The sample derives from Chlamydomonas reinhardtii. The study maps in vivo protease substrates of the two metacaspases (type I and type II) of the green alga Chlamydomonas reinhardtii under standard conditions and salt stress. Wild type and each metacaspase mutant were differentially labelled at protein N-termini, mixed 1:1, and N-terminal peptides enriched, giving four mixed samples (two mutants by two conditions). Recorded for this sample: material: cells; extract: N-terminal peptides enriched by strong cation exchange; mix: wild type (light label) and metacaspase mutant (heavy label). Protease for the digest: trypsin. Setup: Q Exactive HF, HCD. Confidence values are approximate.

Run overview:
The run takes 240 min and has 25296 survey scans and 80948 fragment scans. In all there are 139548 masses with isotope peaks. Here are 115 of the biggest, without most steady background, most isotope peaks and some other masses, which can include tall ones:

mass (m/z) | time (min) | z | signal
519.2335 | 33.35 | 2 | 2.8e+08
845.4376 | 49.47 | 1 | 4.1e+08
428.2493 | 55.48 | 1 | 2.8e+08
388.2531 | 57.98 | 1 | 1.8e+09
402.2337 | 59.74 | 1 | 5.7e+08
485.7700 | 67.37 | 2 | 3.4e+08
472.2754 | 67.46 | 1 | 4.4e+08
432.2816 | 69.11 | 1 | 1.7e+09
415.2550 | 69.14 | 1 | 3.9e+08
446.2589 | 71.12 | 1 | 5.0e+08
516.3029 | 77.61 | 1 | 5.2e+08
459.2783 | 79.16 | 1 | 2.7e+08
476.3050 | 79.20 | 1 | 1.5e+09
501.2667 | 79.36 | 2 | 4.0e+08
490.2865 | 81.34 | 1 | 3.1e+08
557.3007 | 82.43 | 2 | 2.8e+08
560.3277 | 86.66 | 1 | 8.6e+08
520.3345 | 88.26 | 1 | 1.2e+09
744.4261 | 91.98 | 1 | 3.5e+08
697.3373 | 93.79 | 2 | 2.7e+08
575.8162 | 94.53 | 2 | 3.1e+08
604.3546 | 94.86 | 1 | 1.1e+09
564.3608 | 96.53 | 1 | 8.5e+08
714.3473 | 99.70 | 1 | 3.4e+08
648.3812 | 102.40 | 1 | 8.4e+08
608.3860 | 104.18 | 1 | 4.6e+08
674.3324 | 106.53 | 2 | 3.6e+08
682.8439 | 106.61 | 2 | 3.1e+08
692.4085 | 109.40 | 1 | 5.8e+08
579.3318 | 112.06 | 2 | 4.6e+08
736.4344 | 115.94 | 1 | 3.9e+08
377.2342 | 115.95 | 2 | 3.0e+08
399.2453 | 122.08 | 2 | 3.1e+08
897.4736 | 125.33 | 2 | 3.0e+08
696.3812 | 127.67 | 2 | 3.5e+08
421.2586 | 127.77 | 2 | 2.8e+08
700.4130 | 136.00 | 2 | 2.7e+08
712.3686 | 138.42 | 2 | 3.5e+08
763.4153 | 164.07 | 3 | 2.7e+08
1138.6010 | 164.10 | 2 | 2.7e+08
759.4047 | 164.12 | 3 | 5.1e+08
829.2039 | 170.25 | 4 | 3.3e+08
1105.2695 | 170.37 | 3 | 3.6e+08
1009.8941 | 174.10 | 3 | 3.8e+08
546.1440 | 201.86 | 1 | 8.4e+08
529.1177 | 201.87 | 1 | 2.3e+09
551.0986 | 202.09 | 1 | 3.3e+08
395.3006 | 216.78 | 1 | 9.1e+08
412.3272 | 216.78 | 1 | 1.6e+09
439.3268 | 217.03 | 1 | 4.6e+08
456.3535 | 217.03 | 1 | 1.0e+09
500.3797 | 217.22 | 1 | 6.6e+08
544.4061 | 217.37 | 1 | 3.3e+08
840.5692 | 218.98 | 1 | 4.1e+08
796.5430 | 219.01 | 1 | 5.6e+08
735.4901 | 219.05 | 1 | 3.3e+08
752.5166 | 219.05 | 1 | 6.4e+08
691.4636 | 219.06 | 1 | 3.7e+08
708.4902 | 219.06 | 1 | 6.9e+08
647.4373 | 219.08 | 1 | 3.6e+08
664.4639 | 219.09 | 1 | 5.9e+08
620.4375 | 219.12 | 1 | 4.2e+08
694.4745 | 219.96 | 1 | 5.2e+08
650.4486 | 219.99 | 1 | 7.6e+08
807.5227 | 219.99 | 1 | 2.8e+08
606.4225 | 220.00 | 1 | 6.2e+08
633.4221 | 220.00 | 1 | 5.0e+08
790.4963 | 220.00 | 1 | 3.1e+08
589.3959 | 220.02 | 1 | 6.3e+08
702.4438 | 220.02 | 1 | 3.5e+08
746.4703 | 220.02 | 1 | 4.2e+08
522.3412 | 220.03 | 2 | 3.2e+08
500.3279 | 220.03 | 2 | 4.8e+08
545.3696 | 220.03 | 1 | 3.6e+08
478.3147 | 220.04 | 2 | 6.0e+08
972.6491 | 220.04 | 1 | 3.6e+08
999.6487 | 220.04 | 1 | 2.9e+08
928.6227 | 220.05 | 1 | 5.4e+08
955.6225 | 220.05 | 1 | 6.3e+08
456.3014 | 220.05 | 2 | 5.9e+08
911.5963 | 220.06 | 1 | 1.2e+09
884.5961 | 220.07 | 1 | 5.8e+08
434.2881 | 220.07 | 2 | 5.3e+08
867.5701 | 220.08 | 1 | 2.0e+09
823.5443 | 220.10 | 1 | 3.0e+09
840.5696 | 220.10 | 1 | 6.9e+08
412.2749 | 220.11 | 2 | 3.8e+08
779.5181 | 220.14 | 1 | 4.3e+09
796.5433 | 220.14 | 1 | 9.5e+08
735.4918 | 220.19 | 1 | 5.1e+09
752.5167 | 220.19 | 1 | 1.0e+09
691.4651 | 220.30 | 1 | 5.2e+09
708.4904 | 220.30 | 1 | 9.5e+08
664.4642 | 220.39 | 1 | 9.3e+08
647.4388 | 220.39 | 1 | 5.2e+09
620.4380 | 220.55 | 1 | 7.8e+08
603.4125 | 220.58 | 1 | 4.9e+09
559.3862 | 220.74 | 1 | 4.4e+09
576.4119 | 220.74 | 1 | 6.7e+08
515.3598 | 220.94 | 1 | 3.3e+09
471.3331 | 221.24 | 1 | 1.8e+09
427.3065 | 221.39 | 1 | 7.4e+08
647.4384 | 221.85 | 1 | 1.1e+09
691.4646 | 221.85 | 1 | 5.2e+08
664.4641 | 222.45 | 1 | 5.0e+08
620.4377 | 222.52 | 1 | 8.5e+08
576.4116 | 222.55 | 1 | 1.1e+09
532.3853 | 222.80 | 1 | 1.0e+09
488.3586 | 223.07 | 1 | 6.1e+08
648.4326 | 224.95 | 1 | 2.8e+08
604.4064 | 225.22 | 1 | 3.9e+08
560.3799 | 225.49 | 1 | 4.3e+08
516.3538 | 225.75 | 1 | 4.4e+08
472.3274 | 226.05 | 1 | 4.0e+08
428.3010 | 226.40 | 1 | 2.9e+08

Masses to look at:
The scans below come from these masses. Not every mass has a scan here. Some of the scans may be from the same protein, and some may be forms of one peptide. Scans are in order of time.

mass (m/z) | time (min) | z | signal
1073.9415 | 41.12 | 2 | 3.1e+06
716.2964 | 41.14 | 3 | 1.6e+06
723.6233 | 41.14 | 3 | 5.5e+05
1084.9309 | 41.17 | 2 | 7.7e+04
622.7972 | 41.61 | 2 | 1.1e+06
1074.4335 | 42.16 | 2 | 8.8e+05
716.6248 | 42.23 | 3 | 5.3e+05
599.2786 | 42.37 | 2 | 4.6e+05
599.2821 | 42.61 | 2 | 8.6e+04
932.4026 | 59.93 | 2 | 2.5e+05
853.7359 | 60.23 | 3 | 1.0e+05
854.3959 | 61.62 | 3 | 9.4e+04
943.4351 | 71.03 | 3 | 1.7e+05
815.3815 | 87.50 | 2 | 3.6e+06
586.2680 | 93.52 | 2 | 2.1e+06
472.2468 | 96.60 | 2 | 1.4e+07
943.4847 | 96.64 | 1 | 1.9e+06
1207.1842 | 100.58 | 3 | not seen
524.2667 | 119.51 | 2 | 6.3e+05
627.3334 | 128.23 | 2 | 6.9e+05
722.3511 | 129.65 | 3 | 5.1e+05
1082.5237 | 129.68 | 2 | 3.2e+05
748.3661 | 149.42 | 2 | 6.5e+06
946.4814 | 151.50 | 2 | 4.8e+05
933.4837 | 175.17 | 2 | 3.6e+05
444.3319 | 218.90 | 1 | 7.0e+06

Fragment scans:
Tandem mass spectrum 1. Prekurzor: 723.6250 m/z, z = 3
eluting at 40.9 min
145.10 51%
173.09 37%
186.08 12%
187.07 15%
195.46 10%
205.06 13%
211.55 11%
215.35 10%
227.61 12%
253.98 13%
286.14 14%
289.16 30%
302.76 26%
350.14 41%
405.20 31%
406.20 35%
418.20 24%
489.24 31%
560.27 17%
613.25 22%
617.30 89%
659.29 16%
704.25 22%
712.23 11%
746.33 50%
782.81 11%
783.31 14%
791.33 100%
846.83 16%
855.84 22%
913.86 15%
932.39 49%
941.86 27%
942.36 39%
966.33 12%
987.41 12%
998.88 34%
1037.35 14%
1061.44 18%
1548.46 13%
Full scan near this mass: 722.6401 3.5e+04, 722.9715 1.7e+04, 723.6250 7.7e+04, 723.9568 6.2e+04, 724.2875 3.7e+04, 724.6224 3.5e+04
Sequences that fit:
  TANGDEPSGDAAEGEEGAAEGGR with a sodium ion in place of a proton (+21.982 Da) (unlocalised) [90%]
Protein: C2H2-type domain-containing protein (CHLRE_03g152150v5, A8J2L0)
What each peak is: 289.16 = y3 +GGR, 418.20 = y4 +E, 489.24 = y5 +A, 560.27 = y6 +A, 617.30 = y7 +G, 746.33 = y8 +E, 932.39 = y10 +GE, 1061.44 = y11 +E, 791.33 = y17 2+, 855.84 = y18 2+ +E, 941.86 = y20 2+ +GD, 998.88 = y21 2+ +N, 173.09 = b2 +TA, 966.33 = b10, 1037.35 = b11 +A, 782.81 = y17-NH3 2+, 846.83 = y18-H2O 2+, 145.10 = a2, 186.08 = AN internal, 187.07 = EG internal, 783.31 = y17-NH3 2+ isotope, 942.36 = y20 2+ isotope

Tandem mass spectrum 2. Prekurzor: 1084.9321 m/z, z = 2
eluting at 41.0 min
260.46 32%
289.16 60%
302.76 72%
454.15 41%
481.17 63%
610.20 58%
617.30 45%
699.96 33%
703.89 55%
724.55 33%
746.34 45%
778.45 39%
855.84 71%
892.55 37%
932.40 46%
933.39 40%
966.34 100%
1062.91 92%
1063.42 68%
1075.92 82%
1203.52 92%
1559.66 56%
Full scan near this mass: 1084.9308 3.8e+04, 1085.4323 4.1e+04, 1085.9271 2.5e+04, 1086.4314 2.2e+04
Sequences that fit:
  TANGDEPSGDAAEGEEGAAEGGR and a sodium ion in place of a proton (+21.982 Da), position not fixed by the fragments [40%]
Protein: C2H2-type domain-containing protein (CHLRE_03g152150v5, A8J2L0), if the peptide is right
What each peak is: 289.16 = y3 +GGR, 617.30 = y7, 746.34 = y8 +E, 932.40 = y10 +GE, 1203.52 = y13 +AAE, 1559.66 = y17, 481.17 = b5, 610.20 = b6 +E, 966.34 = b10, 1075.92 = parent-H2O 2+

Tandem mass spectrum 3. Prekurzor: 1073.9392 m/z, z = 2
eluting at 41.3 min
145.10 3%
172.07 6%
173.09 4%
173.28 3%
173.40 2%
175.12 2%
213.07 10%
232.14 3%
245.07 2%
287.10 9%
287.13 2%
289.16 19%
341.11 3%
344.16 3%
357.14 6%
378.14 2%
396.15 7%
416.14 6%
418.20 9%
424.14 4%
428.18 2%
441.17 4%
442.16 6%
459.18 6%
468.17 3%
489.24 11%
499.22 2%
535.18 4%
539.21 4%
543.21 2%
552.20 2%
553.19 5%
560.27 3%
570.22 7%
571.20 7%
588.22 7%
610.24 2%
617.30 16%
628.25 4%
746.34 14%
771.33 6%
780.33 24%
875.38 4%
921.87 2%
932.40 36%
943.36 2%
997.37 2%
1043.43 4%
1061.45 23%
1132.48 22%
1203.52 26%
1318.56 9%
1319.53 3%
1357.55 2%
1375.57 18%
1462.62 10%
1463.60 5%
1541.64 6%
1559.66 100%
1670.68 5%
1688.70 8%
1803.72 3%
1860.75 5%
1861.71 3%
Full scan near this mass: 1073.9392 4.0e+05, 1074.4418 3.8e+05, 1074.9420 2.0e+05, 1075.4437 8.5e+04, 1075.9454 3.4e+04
Against scan 1, this peptide measures about 21.99 Da lighter. The peaks in common include scan 1's y3, y4, y5, y6, y7, y8, y10 and y11. Shifted by that mass, divided by the ion's charge: scan 1's y17 2+ to 780.33.
Sequences that fit:
  TANGDEPSGDAAEGEEGAAEGGR [99%]
Protein: C2H2-type domain-containing protein (CHLRE_03g152150v5, A8J2L0)
What each peak is: 175.12 = y1 +R, 232.14 = y2 +G, 289.16 = y3 +G, 418.20 = y4 +E, 489.24 = y5 +A, 560.27 = y6 +A, 617.30 = y7 +G, 746.34 = y8 +E, 875.38 = y9 +E, 932.40 = y10 +G, 1061.45 = y11 +E, 1132.48 = y12 +A, 1203.52 = y13 +A, 1375.57 = y15 +GD, 1559.66 = y17 +PS, 780.33 = y17 2+, 1688.70 = y18 +E, 1803.72 = y19 +D, 1860.75 = y20 +G, 173.09 = b2 +TA, 287.13 = b3 +N, 344.16 = b4 +G, 459.18 = b5 +D, 588.22 = b6 +E, 1043.43 = y11-H2O, 1357.55 = y15-H2O, 1541.64 = y17-H2O, 771.33 = y17-H2O 2+, 1670.68 = y18-H2O, 921.87 = y20-H2O 2+, 441.17 = b5-H2O, 442.16 = b5-NH3, 570.22 = b6-H2O, 571.20 = b6-NH3, 145.10 = a2, 172.07 = NG internal, 245.07 = DE internal, 287.10 = NGD internal, 357.14 = PSGD internal, 416.14 = NGDE internal, 428.18 = PSGDA internal

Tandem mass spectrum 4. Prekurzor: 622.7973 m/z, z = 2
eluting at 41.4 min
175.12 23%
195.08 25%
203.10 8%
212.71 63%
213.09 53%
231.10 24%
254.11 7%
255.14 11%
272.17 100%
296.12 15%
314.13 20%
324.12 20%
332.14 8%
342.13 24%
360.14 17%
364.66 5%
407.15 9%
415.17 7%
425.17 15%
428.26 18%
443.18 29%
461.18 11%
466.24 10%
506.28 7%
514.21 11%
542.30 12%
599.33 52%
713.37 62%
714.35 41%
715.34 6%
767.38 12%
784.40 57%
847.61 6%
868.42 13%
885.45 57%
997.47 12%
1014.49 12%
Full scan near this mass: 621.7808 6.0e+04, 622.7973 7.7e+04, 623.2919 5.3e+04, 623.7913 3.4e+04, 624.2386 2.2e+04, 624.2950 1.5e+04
Sequences that fit:
  (+42.01)-STETANGNGVPR [99%]
Protein: Arginine deiminase (CHLRE_08g360350v5, A0A2K3DGF0)
What each peak is: 175.12 = y1 +R, 272.17 = y2 +P, 428.26 = y4 +GV, 542.30 = y5 +N, 599.33 = y6 +G, 713.37 = y7 +N, 784.40 = y8 +A, 885.45 = y9 +T, 1014.49 = y10 +E, 231.10 = b2 +(+42.01)-ST, 360.14 = b3 +E, 461.18 = b4 +T, 255.14 = y2-NH3, 767.38 = y8-NH3, 868.42 = y9-NH3, 997.47 = y10-NH3, 213.09 = b2-H2O, 342.13 = b3-H2O, 443.18 = b4-H2O, 514.21 = b5-H2O, 203.10 = a2, 332.14 = a3

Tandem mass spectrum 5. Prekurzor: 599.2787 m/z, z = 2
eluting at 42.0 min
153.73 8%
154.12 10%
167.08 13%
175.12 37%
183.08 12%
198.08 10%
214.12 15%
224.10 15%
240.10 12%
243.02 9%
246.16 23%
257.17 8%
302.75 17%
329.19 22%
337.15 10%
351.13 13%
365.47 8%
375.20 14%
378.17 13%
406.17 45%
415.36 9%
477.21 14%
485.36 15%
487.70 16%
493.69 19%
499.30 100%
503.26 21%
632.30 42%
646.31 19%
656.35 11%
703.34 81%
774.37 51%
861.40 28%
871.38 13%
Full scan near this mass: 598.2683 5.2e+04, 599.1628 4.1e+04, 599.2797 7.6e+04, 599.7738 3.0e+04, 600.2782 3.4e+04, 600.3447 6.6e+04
Sequences that fit:
  (-17.03)-QAGPSAAEQEAR [99%]
Protein: Uncharacterized protein (CHLRE_01g053250v5, A0A2K3E881)
What each peak is: 175.12 = y1 +R, 246.16 = y2 +A, 375.20 = y3 +E, 503.26 = y4 +Q, 632.30 = y5 +E, 703.34 = y6 +A, 774.37 = y7 +A, 861.40 = y8 +S, 183.08 = b2 +(-17.03)-QA, 240.10 = b3 +G, 337.15 = b4 +P, 406.17 = b5-H2O, 477.21 = b6-H2O

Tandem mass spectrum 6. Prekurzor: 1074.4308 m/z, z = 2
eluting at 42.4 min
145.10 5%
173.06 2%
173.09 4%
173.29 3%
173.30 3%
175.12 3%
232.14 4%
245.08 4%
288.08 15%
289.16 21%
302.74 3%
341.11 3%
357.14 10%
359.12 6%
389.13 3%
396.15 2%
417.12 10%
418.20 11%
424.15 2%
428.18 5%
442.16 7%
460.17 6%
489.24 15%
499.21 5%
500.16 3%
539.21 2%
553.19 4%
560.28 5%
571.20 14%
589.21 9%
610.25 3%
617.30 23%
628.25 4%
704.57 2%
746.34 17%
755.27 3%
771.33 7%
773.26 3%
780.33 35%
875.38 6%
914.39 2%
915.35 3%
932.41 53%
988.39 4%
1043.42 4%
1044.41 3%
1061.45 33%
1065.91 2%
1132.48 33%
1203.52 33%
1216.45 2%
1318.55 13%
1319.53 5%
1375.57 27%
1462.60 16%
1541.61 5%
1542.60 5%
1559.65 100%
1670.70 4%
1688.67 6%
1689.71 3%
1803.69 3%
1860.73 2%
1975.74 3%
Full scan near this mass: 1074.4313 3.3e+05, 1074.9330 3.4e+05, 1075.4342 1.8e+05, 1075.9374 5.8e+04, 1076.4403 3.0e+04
Relative to scan 3, this peptide measures about 0.98 Da heavier. Recurring here: that scan's y10, y11, y12, y13, y15, y17, y17 2+ and y20. Shifted by that mass: scan 3's b5 to 460.17, b6 to 589.21.
Sequences that fit:
  TAN(+0.98)GDEPSGDAAEGEEGAAEGGR [98%]
Protein: C2H2-type domain-containing protein (CHLRE_03g152150v5, A8J2L0)
What each peak is: 175.12 = y1 +R, 232.14 = y2 +G, 289.16 = y3 +G, 418.20 = y4 +E, 489.24 = y5 +A, 560.28 = y6 +A, 617.30 = y7 +G, 746.34 = y8 +E, 875.38 = y9 +E, 932.41 = y10 +G, 1061.45 = y11 +E, 1132.48 = y12 +A, 1203.52 = y13 +A, 1318.55 = y14 +D, 1375.57 = y15 +G, 1462.60 = y16 +S, 1559.65 = y17 +P, 780.33 = y17 2+, 1860.73 = y20 +GDE, 988.39 = y21 2+ +N(+0.98), 173.09 = b2 +TA, 460.17 = b5 +N(+0.98)GD, 589.21 = b6 +E, 1216.45 = b13, 914.39 = y10-H2O, 1044.41 = y11-NH3, 771.33 = y17-H2O 2+, 442.16 = b5-H2O, 571.20 = b6-H2O, 145.10 = a2, 1065.91 = parent-NH3 2+, 173.06 = N(+0.98)G internal, 245.08 = DE internal, 288.08 = N(+0.98)GD internal, 357.14 = PSGD internal, 359.12 = AN(+0.98)GD internal, 417.12 = N(+0.98)GDE internal, 428.18 = PSGDA internal, 499.21 = PSGDAA internal

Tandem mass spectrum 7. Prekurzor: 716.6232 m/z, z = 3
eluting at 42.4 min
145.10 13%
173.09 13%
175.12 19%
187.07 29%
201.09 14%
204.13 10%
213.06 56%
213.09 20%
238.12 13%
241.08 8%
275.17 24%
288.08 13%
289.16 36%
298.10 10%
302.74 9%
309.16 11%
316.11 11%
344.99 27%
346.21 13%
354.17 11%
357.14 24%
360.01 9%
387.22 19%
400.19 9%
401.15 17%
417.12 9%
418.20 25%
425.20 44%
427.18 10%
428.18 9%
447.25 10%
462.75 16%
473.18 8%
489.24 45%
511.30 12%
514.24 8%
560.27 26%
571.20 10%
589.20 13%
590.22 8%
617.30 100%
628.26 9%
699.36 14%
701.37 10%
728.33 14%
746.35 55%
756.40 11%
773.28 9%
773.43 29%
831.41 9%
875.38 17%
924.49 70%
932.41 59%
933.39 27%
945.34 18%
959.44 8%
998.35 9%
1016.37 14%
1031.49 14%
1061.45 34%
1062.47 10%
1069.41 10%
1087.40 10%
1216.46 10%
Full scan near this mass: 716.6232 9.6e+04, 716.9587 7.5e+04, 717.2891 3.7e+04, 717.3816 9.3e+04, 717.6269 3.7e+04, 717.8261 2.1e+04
The same neutral mass as scan 6, in a different charge state and at about the same time. Recurring here: that scan's y4, y5, y6, y7, y8, y9, y10 and y11.
Sequences that fit:
  TAN(+0.98)GDEPSGDAAEGEEGAAEGGR [95%]
Protein: C2H2-type domain-containing protein (CHLRE_03g152150v5, A8J2L0)
What each peak is: 175.12 = y1 +R, 289.16 = y3 +GG, 418.20 = y4 +E, 489.24 = y5 +A, 560.27 = y6 +A, 617.30 = y7 +G, 309.16 = y7 2+, 746.35 = y8 +E, 875.38 = y9 +E, 932.41 = y10 +G, 1061.45 = y11 +E, 173.09 = b2 +TA, 589.20 = b6, 773.28 = b8 +PS, 945.34 = b10 +GD, 1016.37 = b11 +A, 1087.40 = b12 +A, 1216.46 = b13 +E, 400.19 = y4-H2O, 728.33 = y8-H2O, 571.20 = b6-H2O, 998.35 = b11-H2O, 1069.41 = b12-H2O, 145.10 = a2, 187.07 = AN(+0.98) internal, 201.09 = AE internal, 288.08 = N(+0.98)GD internal, 298.10 = EGE-H2O internal, 316.11 = EGE internal, 357.14 = PSGD internal, 417.12 = N(+0.98)GDE internal, 428.18 = PSGDA internal

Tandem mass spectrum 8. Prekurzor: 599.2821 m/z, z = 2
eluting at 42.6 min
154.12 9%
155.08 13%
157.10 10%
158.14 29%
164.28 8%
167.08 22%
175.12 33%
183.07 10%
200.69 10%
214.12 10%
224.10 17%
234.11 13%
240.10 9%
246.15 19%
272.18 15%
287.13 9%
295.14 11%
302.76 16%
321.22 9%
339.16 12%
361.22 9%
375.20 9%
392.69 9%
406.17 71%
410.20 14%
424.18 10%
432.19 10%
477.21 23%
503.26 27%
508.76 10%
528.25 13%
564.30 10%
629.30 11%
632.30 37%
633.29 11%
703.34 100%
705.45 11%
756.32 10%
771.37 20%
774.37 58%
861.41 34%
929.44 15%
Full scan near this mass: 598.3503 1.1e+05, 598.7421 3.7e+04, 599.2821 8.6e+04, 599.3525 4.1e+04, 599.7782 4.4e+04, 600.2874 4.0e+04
The same precursor as scan 5. Shared peaks include that scan's y1, y2, y3, y4, y5, y6, y7 and y8.
Sequences that fit:
  (-17.03)-QAGPSAAEQEAR [99%]
Protein: Uncharacterized protein (CHLRE_01g053250v5, A0A2K3E881)
What each peak is: 175.12 = y1 +R, 246.15 = y2 +A, 375.20 = y3 +E, 503.26 = y4 +Q, 632.30 = y5 +E, 703.34 = y6 +A, 774.37 = y7 +A, 861.41 = y8 +S, 183.07 = b2 +(-17.03)-QA, 240.10 = b3 +G, 424.18 = b5 +PS, 406.17 = b5-H2O, 477.21 = b6-H2O, 155.08 = a2

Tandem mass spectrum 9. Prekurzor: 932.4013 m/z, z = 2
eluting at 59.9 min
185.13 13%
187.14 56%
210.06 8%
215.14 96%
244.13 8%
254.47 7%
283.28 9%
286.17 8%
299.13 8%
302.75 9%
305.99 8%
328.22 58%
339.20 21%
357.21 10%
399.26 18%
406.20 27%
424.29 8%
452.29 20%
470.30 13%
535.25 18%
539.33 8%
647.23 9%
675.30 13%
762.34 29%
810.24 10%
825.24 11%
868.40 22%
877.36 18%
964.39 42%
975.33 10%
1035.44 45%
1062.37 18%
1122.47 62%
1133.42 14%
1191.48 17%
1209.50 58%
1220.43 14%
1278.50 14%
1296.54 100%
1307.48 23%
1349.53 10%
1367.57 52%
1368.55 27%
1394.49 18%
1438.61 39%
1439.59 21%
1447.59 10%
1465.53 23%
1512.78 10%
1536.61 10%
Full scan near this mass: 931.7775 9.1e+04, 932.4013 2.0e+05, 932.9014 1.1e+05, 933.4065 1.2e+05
Sequences that fit:
  TLLAASSSASDSAS(+79.97)ESGSR [85%]
  TLLAASSSASDS(+79.97)ASESGSR [15%]
The site of the modification is ambiguous.
Protein: Argonaute-like protein (CHLRE_04g214250v5, A0A2K3DTU5)
What each peak is for the leading candidate: 406.20 = y4, 535.25 = y5 +E, 975.33 = y9, 1062.37 = y10 +S, 1133.42 = y11 +A, 1220.43 = y12 +S, 1307.48 = y13 +S, 1394.49 = y14 +S, 1465.53 = y15 +A, 215.14 = b2 +TL, 328.22 = b3 +L, 399.26 = b4 +A, 470.30 = b5 +A, 675.30 = y7-H3PO4, 762.34 = y8-H3PO4, 877.36 = y9-H3PO4, 964.39 = y10-H3PO4, 1035.44 = y11-H3PO4, 1122.47 = y12-H3PO4, 1209.50 = y13-H3PO4, 1296.54 = y14-H3PO4, 1367.57 = y15-H3PO4, 1438.61 = y16-H3PO4, 452.29 = b5-H2O, 539.33 = b6-H2O, 187.14 = a2, 185.13 = LA internal

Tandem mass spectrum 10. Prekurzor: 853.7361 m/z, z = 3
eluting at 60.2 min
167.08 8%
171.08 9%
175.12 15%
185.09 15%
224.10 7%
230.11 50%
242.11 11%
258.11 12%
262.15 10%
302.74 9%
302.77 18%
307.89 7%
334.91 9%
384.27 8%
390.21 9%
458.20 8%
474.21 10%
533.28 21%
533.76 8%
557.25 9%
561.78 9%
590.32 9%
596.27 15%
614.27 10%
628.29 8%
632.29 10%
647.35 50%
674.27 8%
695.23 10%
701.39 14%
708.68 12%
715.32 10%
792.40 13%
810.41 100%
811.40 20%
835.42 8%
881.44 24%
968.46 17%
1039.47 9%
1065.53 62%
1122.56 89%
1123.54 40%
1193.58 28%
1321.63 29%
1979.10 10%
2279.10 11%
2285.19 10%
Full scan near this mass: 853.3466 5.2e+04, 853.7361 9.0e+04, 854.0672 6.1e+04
Sequences that fit:
  STSATTTTTSGNGAGAAGPSAYGTVQSR [90%]
Protein: non-specific serine/threonine protein kinase (CHLRE_12g544400v5, A0A2K3D6M8)
What each peak is: 175.12 = y1 +R, 262.15 = y2 +S, 390.21 = y3 +Q, 590.32 = y5 +TV, 647.35 = y6 +G, 810.41 = y7 +Y, 881.44 = y8 +A, 1065.53 = y10 +PS, 533.28 = y10 2+, 1122.56 = y11 +G, 561.78 = y11 2+, 1193.58 = y12 +A, 1321.63 = y14 +GA, 792.40 = y7-H2O, 171.08 = b2-H2O, 258.11 = b3-H2O, 632.29 = b7-H2O, 167.08 = PS-H2O internal, 185.09 = PS internal, 224.10 = GPS-H2O internal, 242.11 = GPS internal

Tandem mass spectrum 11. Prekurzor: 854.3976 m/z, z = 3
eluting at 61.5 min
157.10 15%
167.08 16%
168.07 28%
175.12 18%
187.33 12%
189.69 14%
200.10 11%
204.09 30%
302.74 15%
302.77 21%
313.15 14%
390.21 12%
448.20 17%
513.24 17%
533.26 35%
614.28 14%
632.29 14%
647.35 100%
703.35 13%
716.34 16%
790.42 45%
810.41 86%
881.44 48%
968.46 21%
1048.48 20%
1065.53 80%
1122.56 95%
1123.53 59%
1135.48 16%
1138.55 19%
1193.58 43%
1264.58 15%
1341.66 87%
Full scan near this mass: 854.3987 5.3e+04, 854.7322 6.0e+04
Sequences that fit:
  STSATTTTTSGN(+0.98)GAGAAGPSAYGTVQSR as its M+1 isotope [80%]
  STSATTTTTSGNGAGAAGPSAYGTVQSR as its M+2 isotope [10%]
Deamidation and a 13C precursor both add about 1 Da.
Protein: non-specific serine/threonine protein kinase (CHLRE_12g544400v5, A0A2K3D6M8)
What each peak is for the leading candidate: 175.12 = y1 +R, 390.21 = y3 +QS, 647.35 = y6 +GTV, 810.41 = y7 +Y, 881.44 = y8 +A, 1065.53 = y10 +PS, 533.26 = y10 2+, 1122.56 = y11 +G, 1193.58 = y12 +A, 448.20 = b5, 1048.48 = y23-NH3 2+, 632.29 = b7-H2O, 200.10 = AGA internal, 313.15 = AGPS internal

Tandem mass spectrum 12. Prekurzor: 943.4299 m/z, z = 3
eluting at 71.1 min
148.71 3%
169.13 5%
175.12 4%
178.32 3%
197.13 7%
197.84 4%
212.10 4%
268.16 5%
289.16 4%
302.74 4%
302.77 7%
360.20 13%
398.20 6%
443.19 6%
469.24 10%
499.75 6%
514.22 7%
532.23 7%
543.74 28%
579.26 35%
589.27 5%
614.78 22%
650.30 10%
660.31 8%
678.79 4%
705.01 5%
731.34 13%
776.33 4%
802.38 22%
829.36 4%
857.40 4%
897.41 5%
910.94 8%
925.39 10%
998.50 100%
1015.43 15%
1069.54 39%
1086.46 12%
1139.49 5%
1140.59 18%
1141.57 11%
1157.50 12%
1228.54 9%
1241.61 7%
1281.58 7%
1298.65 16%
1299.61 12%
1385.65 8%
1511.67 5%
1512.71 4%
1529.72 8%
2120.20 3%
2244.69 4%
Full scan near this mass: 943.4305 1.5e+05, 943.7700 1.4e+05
Sequences that fit:
  TPQAAGSTDADAAAAGSSGTAAPVAAANDAGGR [90%]
Protein: Uncharacterized protein (CHLRE_16g677900v5, A0A2K3CVA7)
What each peak is: 175.12 = y1 +R, 289.16 = y3 +GG, 360.20 = y4 +A, 589.27 = y6 +ND, 660.31 = y7 +A, 731.34 = y8 +A, 802.38 = y9 +A, 998.50 = y11 +PV, 499.75 = y11 2+, 1069.54 = y12 +A, 1140.59 = y13 +A, 1241.61 = y14 +T, 1298.65 = y15 +G, 1529.72 = y18 +GSS, 398.20 = b4, 469.24 = b5 +A, 829.36 = b9, 1015.43 = b11 +AD, 1086.46 = b12 +A, 1157.50 = b13 +A, 1228.54 = b14 +A, 1299.61 = b15 +A, 1512.71 = y18-NH3, 1139.49 = b13-H2O, 1281.58 = b15-H2O, 169.13 = PV-CO internal, 197.13 = PV internal, 268.16 = APV internal

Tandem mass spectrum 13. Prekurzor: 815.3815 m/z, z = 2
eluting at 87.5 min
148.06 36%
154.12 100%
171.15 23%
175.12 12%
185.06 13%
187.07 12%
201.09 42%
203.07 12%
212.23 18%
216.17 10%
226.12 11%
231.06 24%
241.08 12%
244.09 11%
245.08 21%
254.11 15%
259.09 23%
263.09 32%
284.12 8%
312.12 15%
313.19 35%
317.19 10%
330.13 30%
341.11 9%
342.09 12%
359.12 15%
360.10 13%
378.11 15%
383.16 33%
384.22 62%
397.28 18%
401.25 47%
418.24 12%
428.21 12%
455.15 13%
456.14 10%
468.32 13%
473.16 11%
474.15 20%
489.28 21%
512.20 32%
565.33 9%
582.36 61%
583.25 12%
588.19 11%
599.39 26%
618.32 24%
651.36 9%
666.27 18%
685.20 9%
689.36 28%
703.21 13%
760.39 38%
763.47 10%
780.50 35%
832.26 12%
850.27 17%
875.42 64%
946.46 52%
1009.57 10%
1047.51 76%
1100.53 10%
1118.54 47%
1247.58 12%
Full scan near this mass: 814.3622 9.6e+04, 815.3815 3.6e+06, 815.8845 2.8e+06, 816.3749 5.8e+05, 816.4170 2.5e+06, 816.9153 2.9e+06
Sequences that fit:
  (-17.03)-QAAEEATADAAEATAAR [90%]
Protein: GRIP domain-containing protein (CHLRE_02g076100v5, A0A2K3E064)
What each peak is: 175.12 = y1 +R, 317.19 = y3 +AA, 418.24 = y4 +T, 489.28 = y5 +A, 618.32 = y6 +E, 689.36 = y7 +A, 760.39 = y8 +A, 875.42 = y9 +D, 946.46 = y10 +A, 1047.51 = y11 +T, 1118.54 = y12 +A, 1247.58 = y13 +E, 254.11 = b3 +(-17.03)-QAA, 383.16 = b4 +E, 512.20 = b5 +E, 1100.53 = y12-H2O, 666.27 = b7-H2O, 226.12 = a3, 312.12 = AEE-H2O internal, 330.13 = AEE internal

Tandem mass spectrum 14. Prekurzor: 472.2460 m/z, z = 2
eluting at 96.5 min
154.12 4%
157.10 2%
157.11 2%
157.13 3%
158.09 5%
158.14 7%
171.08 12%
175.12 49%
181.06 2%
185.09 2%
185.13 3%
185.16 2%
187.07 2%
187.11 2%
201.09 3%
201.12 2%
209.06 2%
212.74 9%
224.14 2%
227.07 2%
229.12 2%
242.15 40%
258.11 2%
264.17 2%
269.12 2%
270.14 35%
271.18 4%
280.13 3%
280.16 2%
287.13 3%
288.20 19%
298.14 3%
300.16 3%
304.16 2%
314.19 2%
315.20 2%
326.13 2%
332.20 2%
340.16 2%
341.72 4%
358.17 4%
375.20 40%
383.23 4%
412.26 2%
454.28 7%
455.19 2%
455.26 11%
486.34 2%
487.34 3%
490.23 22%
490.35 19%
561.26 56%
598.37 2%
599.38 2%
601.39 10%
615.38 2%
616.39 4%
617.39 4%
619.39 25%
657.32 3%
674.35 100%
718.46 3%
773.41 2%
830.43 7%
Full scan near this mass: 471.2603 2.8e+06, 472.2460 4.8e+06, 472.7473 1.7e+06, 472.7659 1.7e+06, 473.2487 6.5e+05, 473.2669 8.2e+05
Sequences that fit:
  (+42.01)-AGVLADAER [99%]
Protein: TOG domain-containing protein (CHLRE_01g015600v5, A0A2K3E5R0)
What each peak is: 175.12 = y1 +R, 304.16 = y2 +E, 375.20 = y3 +A, 490.23 = y4 +D, 561.26 = y5 +A, 674.35 = y6 +L, 773.41 = y7 +V, 830.43 = y8 +G, 171.08 = b2 +(+42.01)-AG, 270.14 = b3 +V, 383.23 = b4 +L, 157.11 = y1-H2O, 158.09 = y1-NH3, 287.13 = y2-NH3, 358.17 = y3-NH3, 657.32 = y6-NH3, 242.15 = a3, 157.10 = GV internal, 157.13 = LA-CO internal, 185.13 = LA internal, 187.07 = AD internal, 201.09 = AE internal, 258.11 = ADA internal, 300.16 = LAD internal

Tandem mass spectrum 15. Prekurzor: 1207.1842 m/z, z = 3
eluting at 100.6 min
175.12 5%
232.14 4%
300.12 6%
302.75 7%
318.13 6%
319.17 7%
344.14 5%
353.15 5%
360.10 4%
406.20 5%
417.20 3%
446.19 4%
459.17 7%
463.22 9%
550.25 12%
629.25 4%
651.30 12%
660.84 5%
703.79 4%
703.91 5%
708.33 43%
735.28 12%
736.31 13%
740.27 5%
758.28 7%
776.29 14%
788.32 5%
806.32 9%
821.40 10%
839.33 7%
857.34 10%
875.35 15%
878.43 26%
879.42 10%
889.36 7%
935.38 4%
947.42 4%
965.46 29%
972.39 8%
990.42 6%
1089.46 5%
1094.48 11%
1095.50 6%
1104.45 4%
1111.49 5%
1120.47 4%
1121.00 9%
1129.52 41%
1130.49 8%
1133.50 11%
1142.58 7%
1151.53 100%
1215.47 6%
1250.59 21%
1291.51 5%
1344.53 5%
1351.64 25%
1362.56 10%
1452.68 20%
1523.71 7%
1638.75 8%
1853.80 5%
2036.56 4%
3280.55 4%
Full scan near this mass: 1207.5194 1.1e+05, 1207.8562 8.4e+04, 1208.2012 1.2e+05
Sequences that fit:
  STEVDDEVQTEEPGSYSQDATTVGESGLGTSGSSGR [99%]
Protein: DUF4378 domain-containing protein (CHLRE_16g672200v5, A0A2K3CVN2)
What each peak is: 175.12 = y1 +R, 232.14 = y2 +G, 319.17 = y3 +S, 406.20 = y4 +S, 463.22 = y5 +G, 550.25 = y6 +S, 651.30 = y7 +T, 708.33 = y8 +G, 821.40 = y9 +L, 878.43 = y10 +G, 965.46 = y11 +S, 1151.53 = y13 +GE, 1250.59 = y14 +V, 1351.64 = y15 +T, 1452.68 = y16 +T, 1523.71 = y17 +A, 1638.75 = y18 +D, 1853.80 = y20 +SQ, 1129.52 = y24 2+, 318.13 = b3 +STE, 417.20 = b4 +V, 776.29 = b7 +DDE, 875.35 = b8 +V, 1104.45 = b10 +QT, 1362.56 = b12 +EE, 446.19 = y5-NH3, 1133.50 = y13-H2O, 1121.00 = y24-NH3 2+, 300.12 = b3-H2O, 758.28 = b7-H2O, 857.34 = b8-H2O, 1215.47 = b11-H2O, 1344.53 = b12-H2O, 344.14 = EVD internal, 360.10 = DDE internal, 459.17 = EVDD internal

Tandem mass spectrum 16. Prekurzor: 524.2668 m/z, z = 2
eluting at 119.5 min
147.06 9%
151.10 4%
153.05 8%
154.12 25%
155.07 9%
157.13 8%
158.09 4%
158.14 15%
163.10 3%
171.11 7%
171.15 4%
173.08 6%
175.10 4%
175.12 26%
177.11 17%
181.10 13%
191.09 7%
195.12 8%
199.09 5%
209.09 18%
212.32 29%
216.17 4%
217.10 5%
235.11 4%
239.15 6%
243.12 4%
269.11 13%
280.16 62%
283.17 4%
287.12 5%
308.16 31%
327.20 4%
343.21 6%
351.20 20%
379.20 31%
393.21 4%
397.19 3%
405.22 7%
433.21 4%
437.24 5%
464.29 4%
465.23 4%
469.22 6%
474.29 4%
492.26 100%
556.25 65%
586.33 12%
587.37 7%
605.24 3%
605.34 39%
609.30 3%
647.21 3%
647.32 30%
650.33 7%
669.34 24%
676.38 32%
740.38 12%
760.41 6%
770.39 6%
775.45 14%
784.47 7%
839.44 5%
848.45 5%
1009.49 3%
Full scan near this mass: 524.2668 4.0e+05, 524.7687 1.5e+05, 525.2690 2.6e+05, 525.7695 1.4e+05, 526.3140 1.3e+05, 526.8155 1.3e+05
Sequences that fit:
  (-17.03)-QPVAISFM(+15.99)R [99%]
Protein: Purple acid phosphatase (CHLRE_11g468500v5, A0A2K3D861)
What each peak is: 175.12 = y1 +R, 469.22 = y3 +FM(+15.99), 556.25 = y4 +S, 669.34 = y5 +I, 740.38 = y6 +A, 839.44 = y7 +V, 209.09 = b2 +(-17.03)-QP, 308.16 = b3 +V, 379.20 = b4 +A, 158.09 = y1-NH3, 405.22 = y3-CH4SO, 492.26 = y4-CH4SO, 605.34 = y5-CH4SO, 676.38 = y6-CH4SO, 775.45 = y7-CH4SO, 181.10 = a2, 280.16 = a3, 351.20 = a4

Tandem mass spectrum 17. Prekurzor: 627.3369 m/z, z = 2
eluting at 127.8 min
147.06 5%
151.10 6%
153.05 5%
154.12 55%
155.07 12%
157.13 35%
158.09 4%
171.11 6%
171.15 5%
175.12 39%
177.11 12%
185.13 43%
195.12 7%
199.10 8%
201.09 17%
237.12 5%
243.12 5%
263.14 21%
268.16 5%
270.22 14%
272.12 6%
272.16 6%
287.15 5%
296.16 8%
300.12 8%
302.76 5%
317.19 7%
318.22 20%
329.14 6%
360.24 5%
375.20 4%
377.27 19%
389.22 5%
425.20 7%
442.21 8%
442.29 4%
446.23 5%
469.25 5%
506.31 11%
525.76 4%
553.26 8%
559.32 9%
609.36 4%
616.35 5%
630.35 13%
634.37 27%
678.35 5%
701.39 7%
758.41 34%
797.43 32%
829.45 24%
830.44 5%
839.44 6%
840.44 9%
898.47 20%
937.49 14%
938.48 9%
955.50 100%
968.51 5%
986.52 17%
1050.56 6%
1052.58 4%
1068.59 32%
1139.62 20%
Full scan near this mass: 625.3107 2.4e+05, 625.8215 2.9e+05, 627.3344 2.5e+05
Sequences that fit:
  (-17.03)-QLAEAGAALEAAR [90%]
Protein: Uncharacterized protein (CHLRE_11g467620v5, A0A2K3D7G4)
What each peak is: 175.12 = y1 +R, 317.19 = y3 +AA, 446.23 = y4 +E, 559.32 = y5 +L, 630.35 = y6 +A, 701.39 = y7 +A, 758.41 = y8 +G, 829.45 = y9 +A, 296.16 = b3 +(-17.03)-QLA, 425.20 = b4 +E, 553.26 = b6 +AG, 158.09 = y1-NH3, 268.16 = a3

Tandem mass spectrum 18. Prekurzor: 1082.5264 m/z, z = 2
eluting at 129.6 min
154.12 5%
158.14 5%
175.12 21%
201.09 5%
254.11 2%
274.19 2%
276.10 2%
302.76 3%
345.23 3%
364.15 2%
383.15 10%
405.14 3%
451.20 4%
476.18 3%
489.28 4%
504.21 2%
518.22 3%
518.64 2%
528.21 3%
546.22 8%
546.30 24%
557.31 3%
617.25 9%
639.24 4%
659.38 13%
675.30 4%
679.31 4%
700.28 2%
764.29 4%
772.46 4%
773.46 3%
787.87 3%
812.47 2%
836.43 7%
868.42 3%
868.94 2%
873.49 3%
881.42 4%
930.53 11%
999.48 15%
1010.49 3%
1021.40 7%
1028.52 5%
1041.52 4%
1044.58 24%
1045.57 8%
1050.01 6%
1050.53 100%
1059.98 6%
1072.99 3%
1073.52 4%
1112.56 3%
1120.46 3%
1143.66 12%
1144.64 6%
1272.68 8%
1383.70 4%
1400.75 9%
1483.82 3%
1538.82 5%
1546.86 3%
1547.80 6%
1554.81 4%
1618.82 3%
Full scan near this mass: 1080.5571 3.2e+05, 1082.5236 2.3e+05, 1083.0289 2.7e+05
Sequences that fit:
  (-17.03)-QAAEYAM(+15.99)QEVNGTIIGGSAVR [99%]
Protein: RRM domain-containing protein (CHLRE_16g652900v5, A0A2K3CSY9)
What each peak is: 175.12 = y1 +R, 274.19 = y2 +V, 345.23 = y3 +A, 489.28 = y5 +GS, 546.30 = y6 +G, 659.38 = y7 +I, 772.46 = y8 +I, 930.53 = y10 +GT, 1044.58 = y11 +N, 1143.66 = y12 +V, 1272.68 = y13 +E, 1400.75 = y14 +Q, 1547.80 = y15 +M(+15.99), 1618.82 = y16 +A, 254.11 = b3 +(-17.03)-QAA, 383.15 = b4 +E, 546.22 = b5 +Y, 617.25 = b6 +A, 764.29 = b7 +M(+15.99), 1021.40 = b9 +QE, 1120.46 = b10 +V, 1383.70 = y14-NH3, 1554.81 = y16-CH4SO, 528.21 = b5-H2O, 518.22 = a5, 1073.52 = parent-H2O 2+, 201.09 = AE internal, 276.10 = M(+15.99)Q internal, 364.15 = AEY internal, 405.14 = M(+15.99)QE internal, 476.18 = AM(+15.99)QE internal

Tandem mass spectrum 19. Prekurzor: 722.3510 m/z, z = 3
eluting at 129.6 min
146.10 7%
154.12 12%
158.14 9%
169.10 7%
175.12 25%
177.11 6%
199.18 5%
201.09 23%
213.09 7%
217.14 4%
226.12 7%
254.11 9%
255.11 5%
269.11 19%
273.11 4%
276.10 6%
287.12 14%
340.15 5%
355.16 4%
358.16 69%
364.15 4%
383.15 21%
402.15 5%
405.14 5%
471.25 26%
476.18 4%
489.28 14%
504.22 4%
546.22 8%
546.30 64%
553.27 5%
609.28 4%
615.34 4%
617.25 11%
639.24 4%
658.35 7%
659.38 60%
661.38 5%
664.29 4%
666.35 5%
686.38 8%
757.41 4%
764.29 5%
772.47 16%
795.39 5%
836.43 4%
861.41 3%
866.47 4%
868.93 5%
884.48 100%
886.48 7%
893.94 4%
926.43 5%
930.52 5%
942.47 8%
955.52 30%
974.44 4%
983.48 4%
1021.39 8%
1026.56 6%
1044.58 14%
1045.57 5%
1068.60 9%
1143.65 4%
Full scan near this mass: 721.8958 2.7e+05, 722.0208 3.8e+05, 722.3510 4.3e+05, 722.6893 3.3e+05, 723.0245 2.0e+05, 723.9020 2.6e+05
Compared with scan 18, this peptide measures about 0.99 Da heavier. The peaks in common include that scan's y1, y5, y6, y7, y8, y11 and y12.
Sequences that fit:
  QAAEYAMQEVNGTIIGGSAVR [90%]
Protein: RRM domain-containing protein (CHLRE_16g652900v5, A0A2K3CSY9)
What each peak is: 175.12 = y1 +R, 489.28 = y5, 546.30 = y6 +G, 659.38 = y7 +I, 772.47 = y8 +I, 1044.58 = y11 +NGT, 1143.65 = y12 +V, 254.11 = b3-NH3, 383.15 = b4-NH3, 546.22 = b5-NH3, 617.25 = b6-NH3, 364.15 = AEY internal

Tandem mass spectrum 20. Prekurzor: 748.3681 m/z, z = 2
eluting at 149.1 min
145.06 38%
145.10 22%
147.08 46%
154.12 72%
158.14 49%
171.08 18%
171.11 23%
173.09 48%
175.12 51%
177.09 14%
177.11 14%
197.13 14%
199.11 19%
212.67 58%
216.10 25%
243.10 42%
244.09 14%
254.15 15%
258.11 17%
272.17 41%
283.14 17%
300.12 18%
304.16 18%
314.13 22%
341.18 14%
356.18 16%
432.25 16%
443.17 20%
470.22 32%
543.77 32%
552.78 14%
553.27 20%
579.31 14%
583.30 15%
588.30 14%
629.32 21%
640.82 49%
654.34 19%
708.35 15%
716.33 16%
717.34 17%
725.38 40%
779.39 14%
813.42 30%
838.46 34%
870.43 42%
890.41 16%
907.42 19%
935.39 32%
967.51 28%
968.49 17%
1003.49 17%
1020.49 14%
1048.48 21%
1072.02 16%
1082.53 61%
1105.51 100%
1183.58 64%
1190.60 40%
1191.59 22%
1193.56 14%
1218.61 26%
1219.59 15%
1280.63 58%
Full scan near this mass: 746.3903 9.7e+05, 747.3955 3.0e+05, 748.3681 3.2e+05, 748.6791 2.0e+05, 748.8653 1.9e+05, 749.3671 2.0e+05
Sequences that fit: no reliable match

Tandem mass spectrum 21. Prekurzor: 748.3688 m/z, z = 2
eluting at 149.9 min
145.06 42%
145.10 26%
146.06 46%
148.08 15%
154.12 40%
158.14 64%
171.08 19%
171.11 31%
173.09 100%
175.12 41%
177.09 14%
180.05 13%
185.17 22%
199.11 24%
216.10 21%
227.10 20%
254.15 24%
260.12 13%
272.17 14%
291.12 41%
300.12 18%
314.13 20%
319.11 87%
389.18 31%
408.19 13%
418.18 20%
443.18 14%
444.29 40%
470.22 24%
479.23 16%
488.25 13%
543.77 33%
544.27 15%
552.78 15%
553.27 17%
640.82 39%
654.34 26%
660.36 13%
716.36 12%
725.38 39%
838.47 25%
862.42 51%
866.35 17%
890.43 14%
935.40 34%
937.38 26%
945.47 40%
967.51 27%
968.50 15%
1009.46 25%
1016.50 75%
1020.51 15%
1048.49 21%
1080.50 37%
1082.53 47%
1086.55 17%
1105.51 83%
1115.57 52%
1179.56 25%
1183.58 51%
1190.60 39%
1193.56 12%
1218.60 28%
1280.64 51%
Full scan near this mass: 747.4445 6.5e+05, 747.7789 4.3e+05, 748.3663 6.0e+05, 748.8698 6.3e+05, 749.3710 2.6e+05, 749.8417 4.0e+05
Sequences that fit: unassigned

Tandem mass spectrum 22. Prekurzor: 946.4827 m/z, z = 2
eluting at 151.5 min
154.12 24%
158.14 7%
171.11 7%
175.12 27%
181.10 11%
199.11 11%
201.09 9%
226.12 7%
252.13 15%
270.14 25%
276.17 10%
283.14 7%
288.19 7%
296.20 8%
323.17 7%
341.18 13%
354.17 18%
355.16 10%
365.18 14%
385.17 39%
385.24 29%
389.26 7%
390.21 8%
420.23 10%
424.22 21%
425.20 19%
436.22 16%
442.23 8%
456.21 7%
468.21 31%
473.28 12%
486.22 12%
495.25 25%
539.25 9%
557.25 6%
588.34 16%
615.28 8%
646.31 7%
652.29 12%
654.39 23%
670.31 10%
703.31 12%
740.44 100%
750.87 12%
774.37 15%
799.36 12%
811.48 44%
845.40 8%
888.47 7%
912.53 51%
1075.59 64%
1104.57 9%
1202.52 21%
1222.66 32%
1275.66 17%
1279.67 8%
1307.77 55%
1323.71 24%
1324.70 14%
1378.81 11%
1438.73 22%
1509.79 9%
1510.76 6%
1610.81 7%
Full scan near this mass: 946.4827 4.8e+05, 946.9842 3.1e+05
Sequences that fit:
  (+42.01)-AAPTADTFYTAPGLGAGLR [99%]
Protein: Uncharacterized protein (CHLRE_16g688650v5, A0A2K3CU52)
What each peak is: 175.12 = y1 +R, 473.28 = y5, 740.44 = y8 +PGL, 811.48 = y9 +A, 912.53 = y10 +T, 1075.59 = y11 +Y, 1222.66 = y12 +F, 1323.71 = y13 +T, 1438.73 = y14 +D, 1509.79 = y15 +A, 1610.81 = y16 +T, 670.31 = b7, 365.18 = b4-H2O, 436.22 = b5-H2O, 652.29 = b7-H2O, 799.36 = b8-H2O, 171.11 = GL internal, 181.10 = PT-H2O internal, 199.11 = PT internal, 226.12 = APG internal, 252.13 = APT-H2O internal, 270.14 = APT internal, 341.18 = APTA internal, 385.17 = PTAD internal, 486.22 = PTADT internal

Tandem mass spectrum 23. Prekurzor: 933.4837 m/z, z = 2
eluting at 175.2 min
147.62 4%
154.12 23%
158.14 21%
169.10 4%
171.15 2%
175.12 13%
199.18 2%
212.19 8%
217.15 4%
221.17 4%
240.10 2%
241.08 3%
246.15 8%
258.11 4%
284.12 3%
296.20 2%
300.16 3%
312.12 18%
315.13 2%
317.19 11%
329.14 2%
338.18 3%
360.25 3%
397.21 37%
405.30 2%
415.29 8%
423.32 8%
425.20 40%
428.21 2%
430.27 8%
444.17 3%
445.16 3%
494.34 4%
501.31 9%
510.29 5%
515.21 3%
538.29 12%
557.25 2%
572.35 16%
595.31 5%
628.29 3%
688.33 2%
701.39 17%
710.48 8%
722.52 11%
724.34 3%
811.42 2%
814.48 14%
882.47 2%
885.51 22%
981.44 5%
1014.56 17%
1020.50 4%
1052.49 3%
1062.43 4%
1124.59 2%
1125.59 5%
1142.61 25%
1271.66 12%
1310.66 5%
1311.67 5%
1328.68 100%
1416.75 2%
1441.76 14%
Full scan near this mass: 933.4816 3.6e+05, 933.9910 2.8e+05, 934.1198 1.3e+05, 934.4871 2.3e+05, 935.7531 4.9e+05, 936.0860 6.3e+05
Sequences that fit:
  (-17.03)-QEALIGEQEALEAALAAR [99%]
Protein: GRIP domain-containing protein (CHLRE_02g076100v5, A0A2K3E064)
What each peak is: 175.12 = y1 +R, 246.15 = y2 +A, 317.19 = y3 +A, 430.27 = y4 +L, 501.31 = y5 +A, 572.35 = y6 +A, 701.39 = y7 +E, 814.48 = y8 +L, 885.51 = y9 +A, 1014.56 = y10 +E, 1142.61 = y11 +Q, 1271.66 = y12 +E, 1328.68 = y13 +G, 1441.76 = y14 +I, 241.08 = b2 +(-17.03)-QE, 312.12 = b3 +A, 425.20 = b4 +L, 538.29 = b5 +I, 595.31 = b6 +G, 724.34 = b7 +E, 1052.49 = b10 +QEA, 1125.59 = y11-NH3, 1310.66 = y13-H2O, 284.12 = a3, 397.21 = a4, 510.29 = a5, 240.10 = EQ-H2O internal, 258.11 = EQ internal, 300.16 = IGE internal, 315.13 = GEQ internal, 329.14 = QEA internal, 428.21 = IGEQ internal, 444.17 = GEQE internal, 1311.67 = y13-H2O isotope

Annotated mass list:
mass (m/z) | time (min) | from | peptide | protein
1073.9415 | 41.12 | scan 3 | TANGDEPSGDAAEGEEGAAEGGR | C2H2-type domain-containing protein (A8J2L0)
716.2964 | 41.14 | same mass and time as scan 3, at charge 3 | TANGDEPSGDAAEGEEGAAEGGR | C2H2-type domain-containing protein (A8J2L0)
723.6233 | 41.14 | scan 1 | TANGDEPSGDAAEGEEGAAEGGR, carrying a sodium ion in place of a proton (+21.982 Da) at an undetermined site | C2H2-type domain-containing protein (A8J2L0)
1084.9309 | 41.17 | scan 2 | TANGDEPSGDAAEGEEGAAEGGR, carrying a sodium ion in place of a proton (+21.982 Da) at an undetermined site (only a guess) | C2H2-type domain-containing protein (A8J2L0), if the peptide is right
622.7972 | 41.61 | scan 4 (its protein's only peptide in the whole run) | (+42.01)-STETANGNGVPR | Arginine deiminase (A0A2K3DGF0) (rests on one peptide)
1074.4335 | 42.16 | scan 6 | TAN(+0.98)GDEPSGDAAEGEEGAAEGGR | C2H2-type domain-containing protein (A8J2L0)
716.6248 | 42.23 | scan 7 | TAN(+0.98)GDEPSGDAAEGEEGAAEGGR | C2H2-type domain-containing protein (A8J2L0)
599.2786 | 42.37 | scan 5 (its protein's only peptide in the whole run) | (-17.03)-QAGPSAAEQEAR | Uncharacterized protein (A0A2K3E881) (rests on one peptide)
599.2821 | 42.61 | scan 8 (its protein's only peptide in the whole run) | (-17.03)-QAGPSAAEQEAR | Uncharacterized protein (A0A2K3E881) (rests on one peptide)
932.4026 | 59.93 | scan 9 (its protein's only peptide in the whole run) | TLLAASSSASDSAS(+79.97)ESGSR (site uncertain) | Argonaute-like protein (A0A2K3DTU5) (rests on one peptide)
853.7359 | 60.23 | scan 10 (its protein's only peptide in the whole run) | STSATTTTTSGNGAGAAGPSAYGTVQSR | non-specific serine/threonine protein kinase (A0A2K3D6M8) (rests on one peptide)
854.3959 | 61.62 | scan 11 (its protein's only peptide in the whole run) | STSATTTTTSGN(+0.98)GAGAAGPSAYGTVQSR as its M+1 isotope (uncertain) | non-specific serine/threonine protein kinase (A0A2K3D6M8) (rests on one peptide)
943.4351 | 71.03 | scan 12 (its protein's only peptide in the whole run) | TPQAAGSTDADAAAAGSSGTAAPVAAANDAGGR | Uncharacterized protein (A0A2K3CVA7) (rests on one peptide)
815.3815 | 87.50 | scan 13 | (-17.03)-QAAEEATADAAEATAAR | GRIP domain-containing protein (A0A2K3E064)
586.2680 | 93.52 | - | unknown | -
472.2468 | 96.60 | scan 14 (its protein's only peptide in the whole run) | (+42.01)-AGVLADAER | TOG domain-containing protein (A0A2K3E5R0) (rests on one peptide)
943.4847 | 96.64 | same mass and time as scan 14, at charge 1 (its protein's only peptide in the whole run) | (+42.01)-AGVLADAER | TOG domain-containing protein (A0A2K3E5R0) (rests on one peptide)
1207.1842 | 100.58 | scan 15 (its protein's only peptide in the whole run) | STEVDDEVQTEEPGSYSQDATTVGESGLGTSGSSGR | DUF4378 domain-containing protein (A0A2K3CVN2) (rests on one peptide)
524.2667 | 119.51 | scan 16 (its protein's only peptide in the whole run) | (-17.03)-QPVAISFM(+15.99)R | Purple acid phosphatase (A0A2K3D861) (rests on one peptide)
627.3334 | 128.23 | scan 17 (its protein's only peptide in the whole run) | (-17.03)-QLAEAGAALEAAR | Uncharacterized protein (A0A2K3D7G4) (rests on one peptide)
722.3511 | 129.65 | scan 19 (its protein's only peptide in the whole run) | QAAEYAMQEVNGTIIGGSAVR | RRM domain-containing protein (A0A2K3CSY9) (rests on one peptide)
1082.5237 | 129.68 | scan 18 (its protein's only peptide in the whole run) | (-17.03)-QAAEYAM(+15.99)QEVNGTIIGGSAVR | RRM domain-containing protein (A0A2K3CSY9) (rests on one peptide)
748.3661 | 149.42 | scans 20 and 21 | unknown | -
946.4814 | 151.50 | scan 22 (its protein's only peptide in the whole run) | (+42.01)-AAPTADTFYTAPGLGAGLR | Uncharacterized protein (A0A2K3CU52) (rests on one peptide)
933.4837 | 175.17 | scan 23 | (-17.03)-QEALIGEQEALEAALAAR | GRIP domain-containing protein (A0A2K3E064)
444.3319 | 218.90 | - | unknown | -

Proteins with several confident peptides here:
- Scans 13 and 23: 2 peptides of GRIP domain-containing protein (CHLRE_02g076100v5, A0A2K3E064). These scans cover residues 443-459 and 873-890 of its 2488 residues.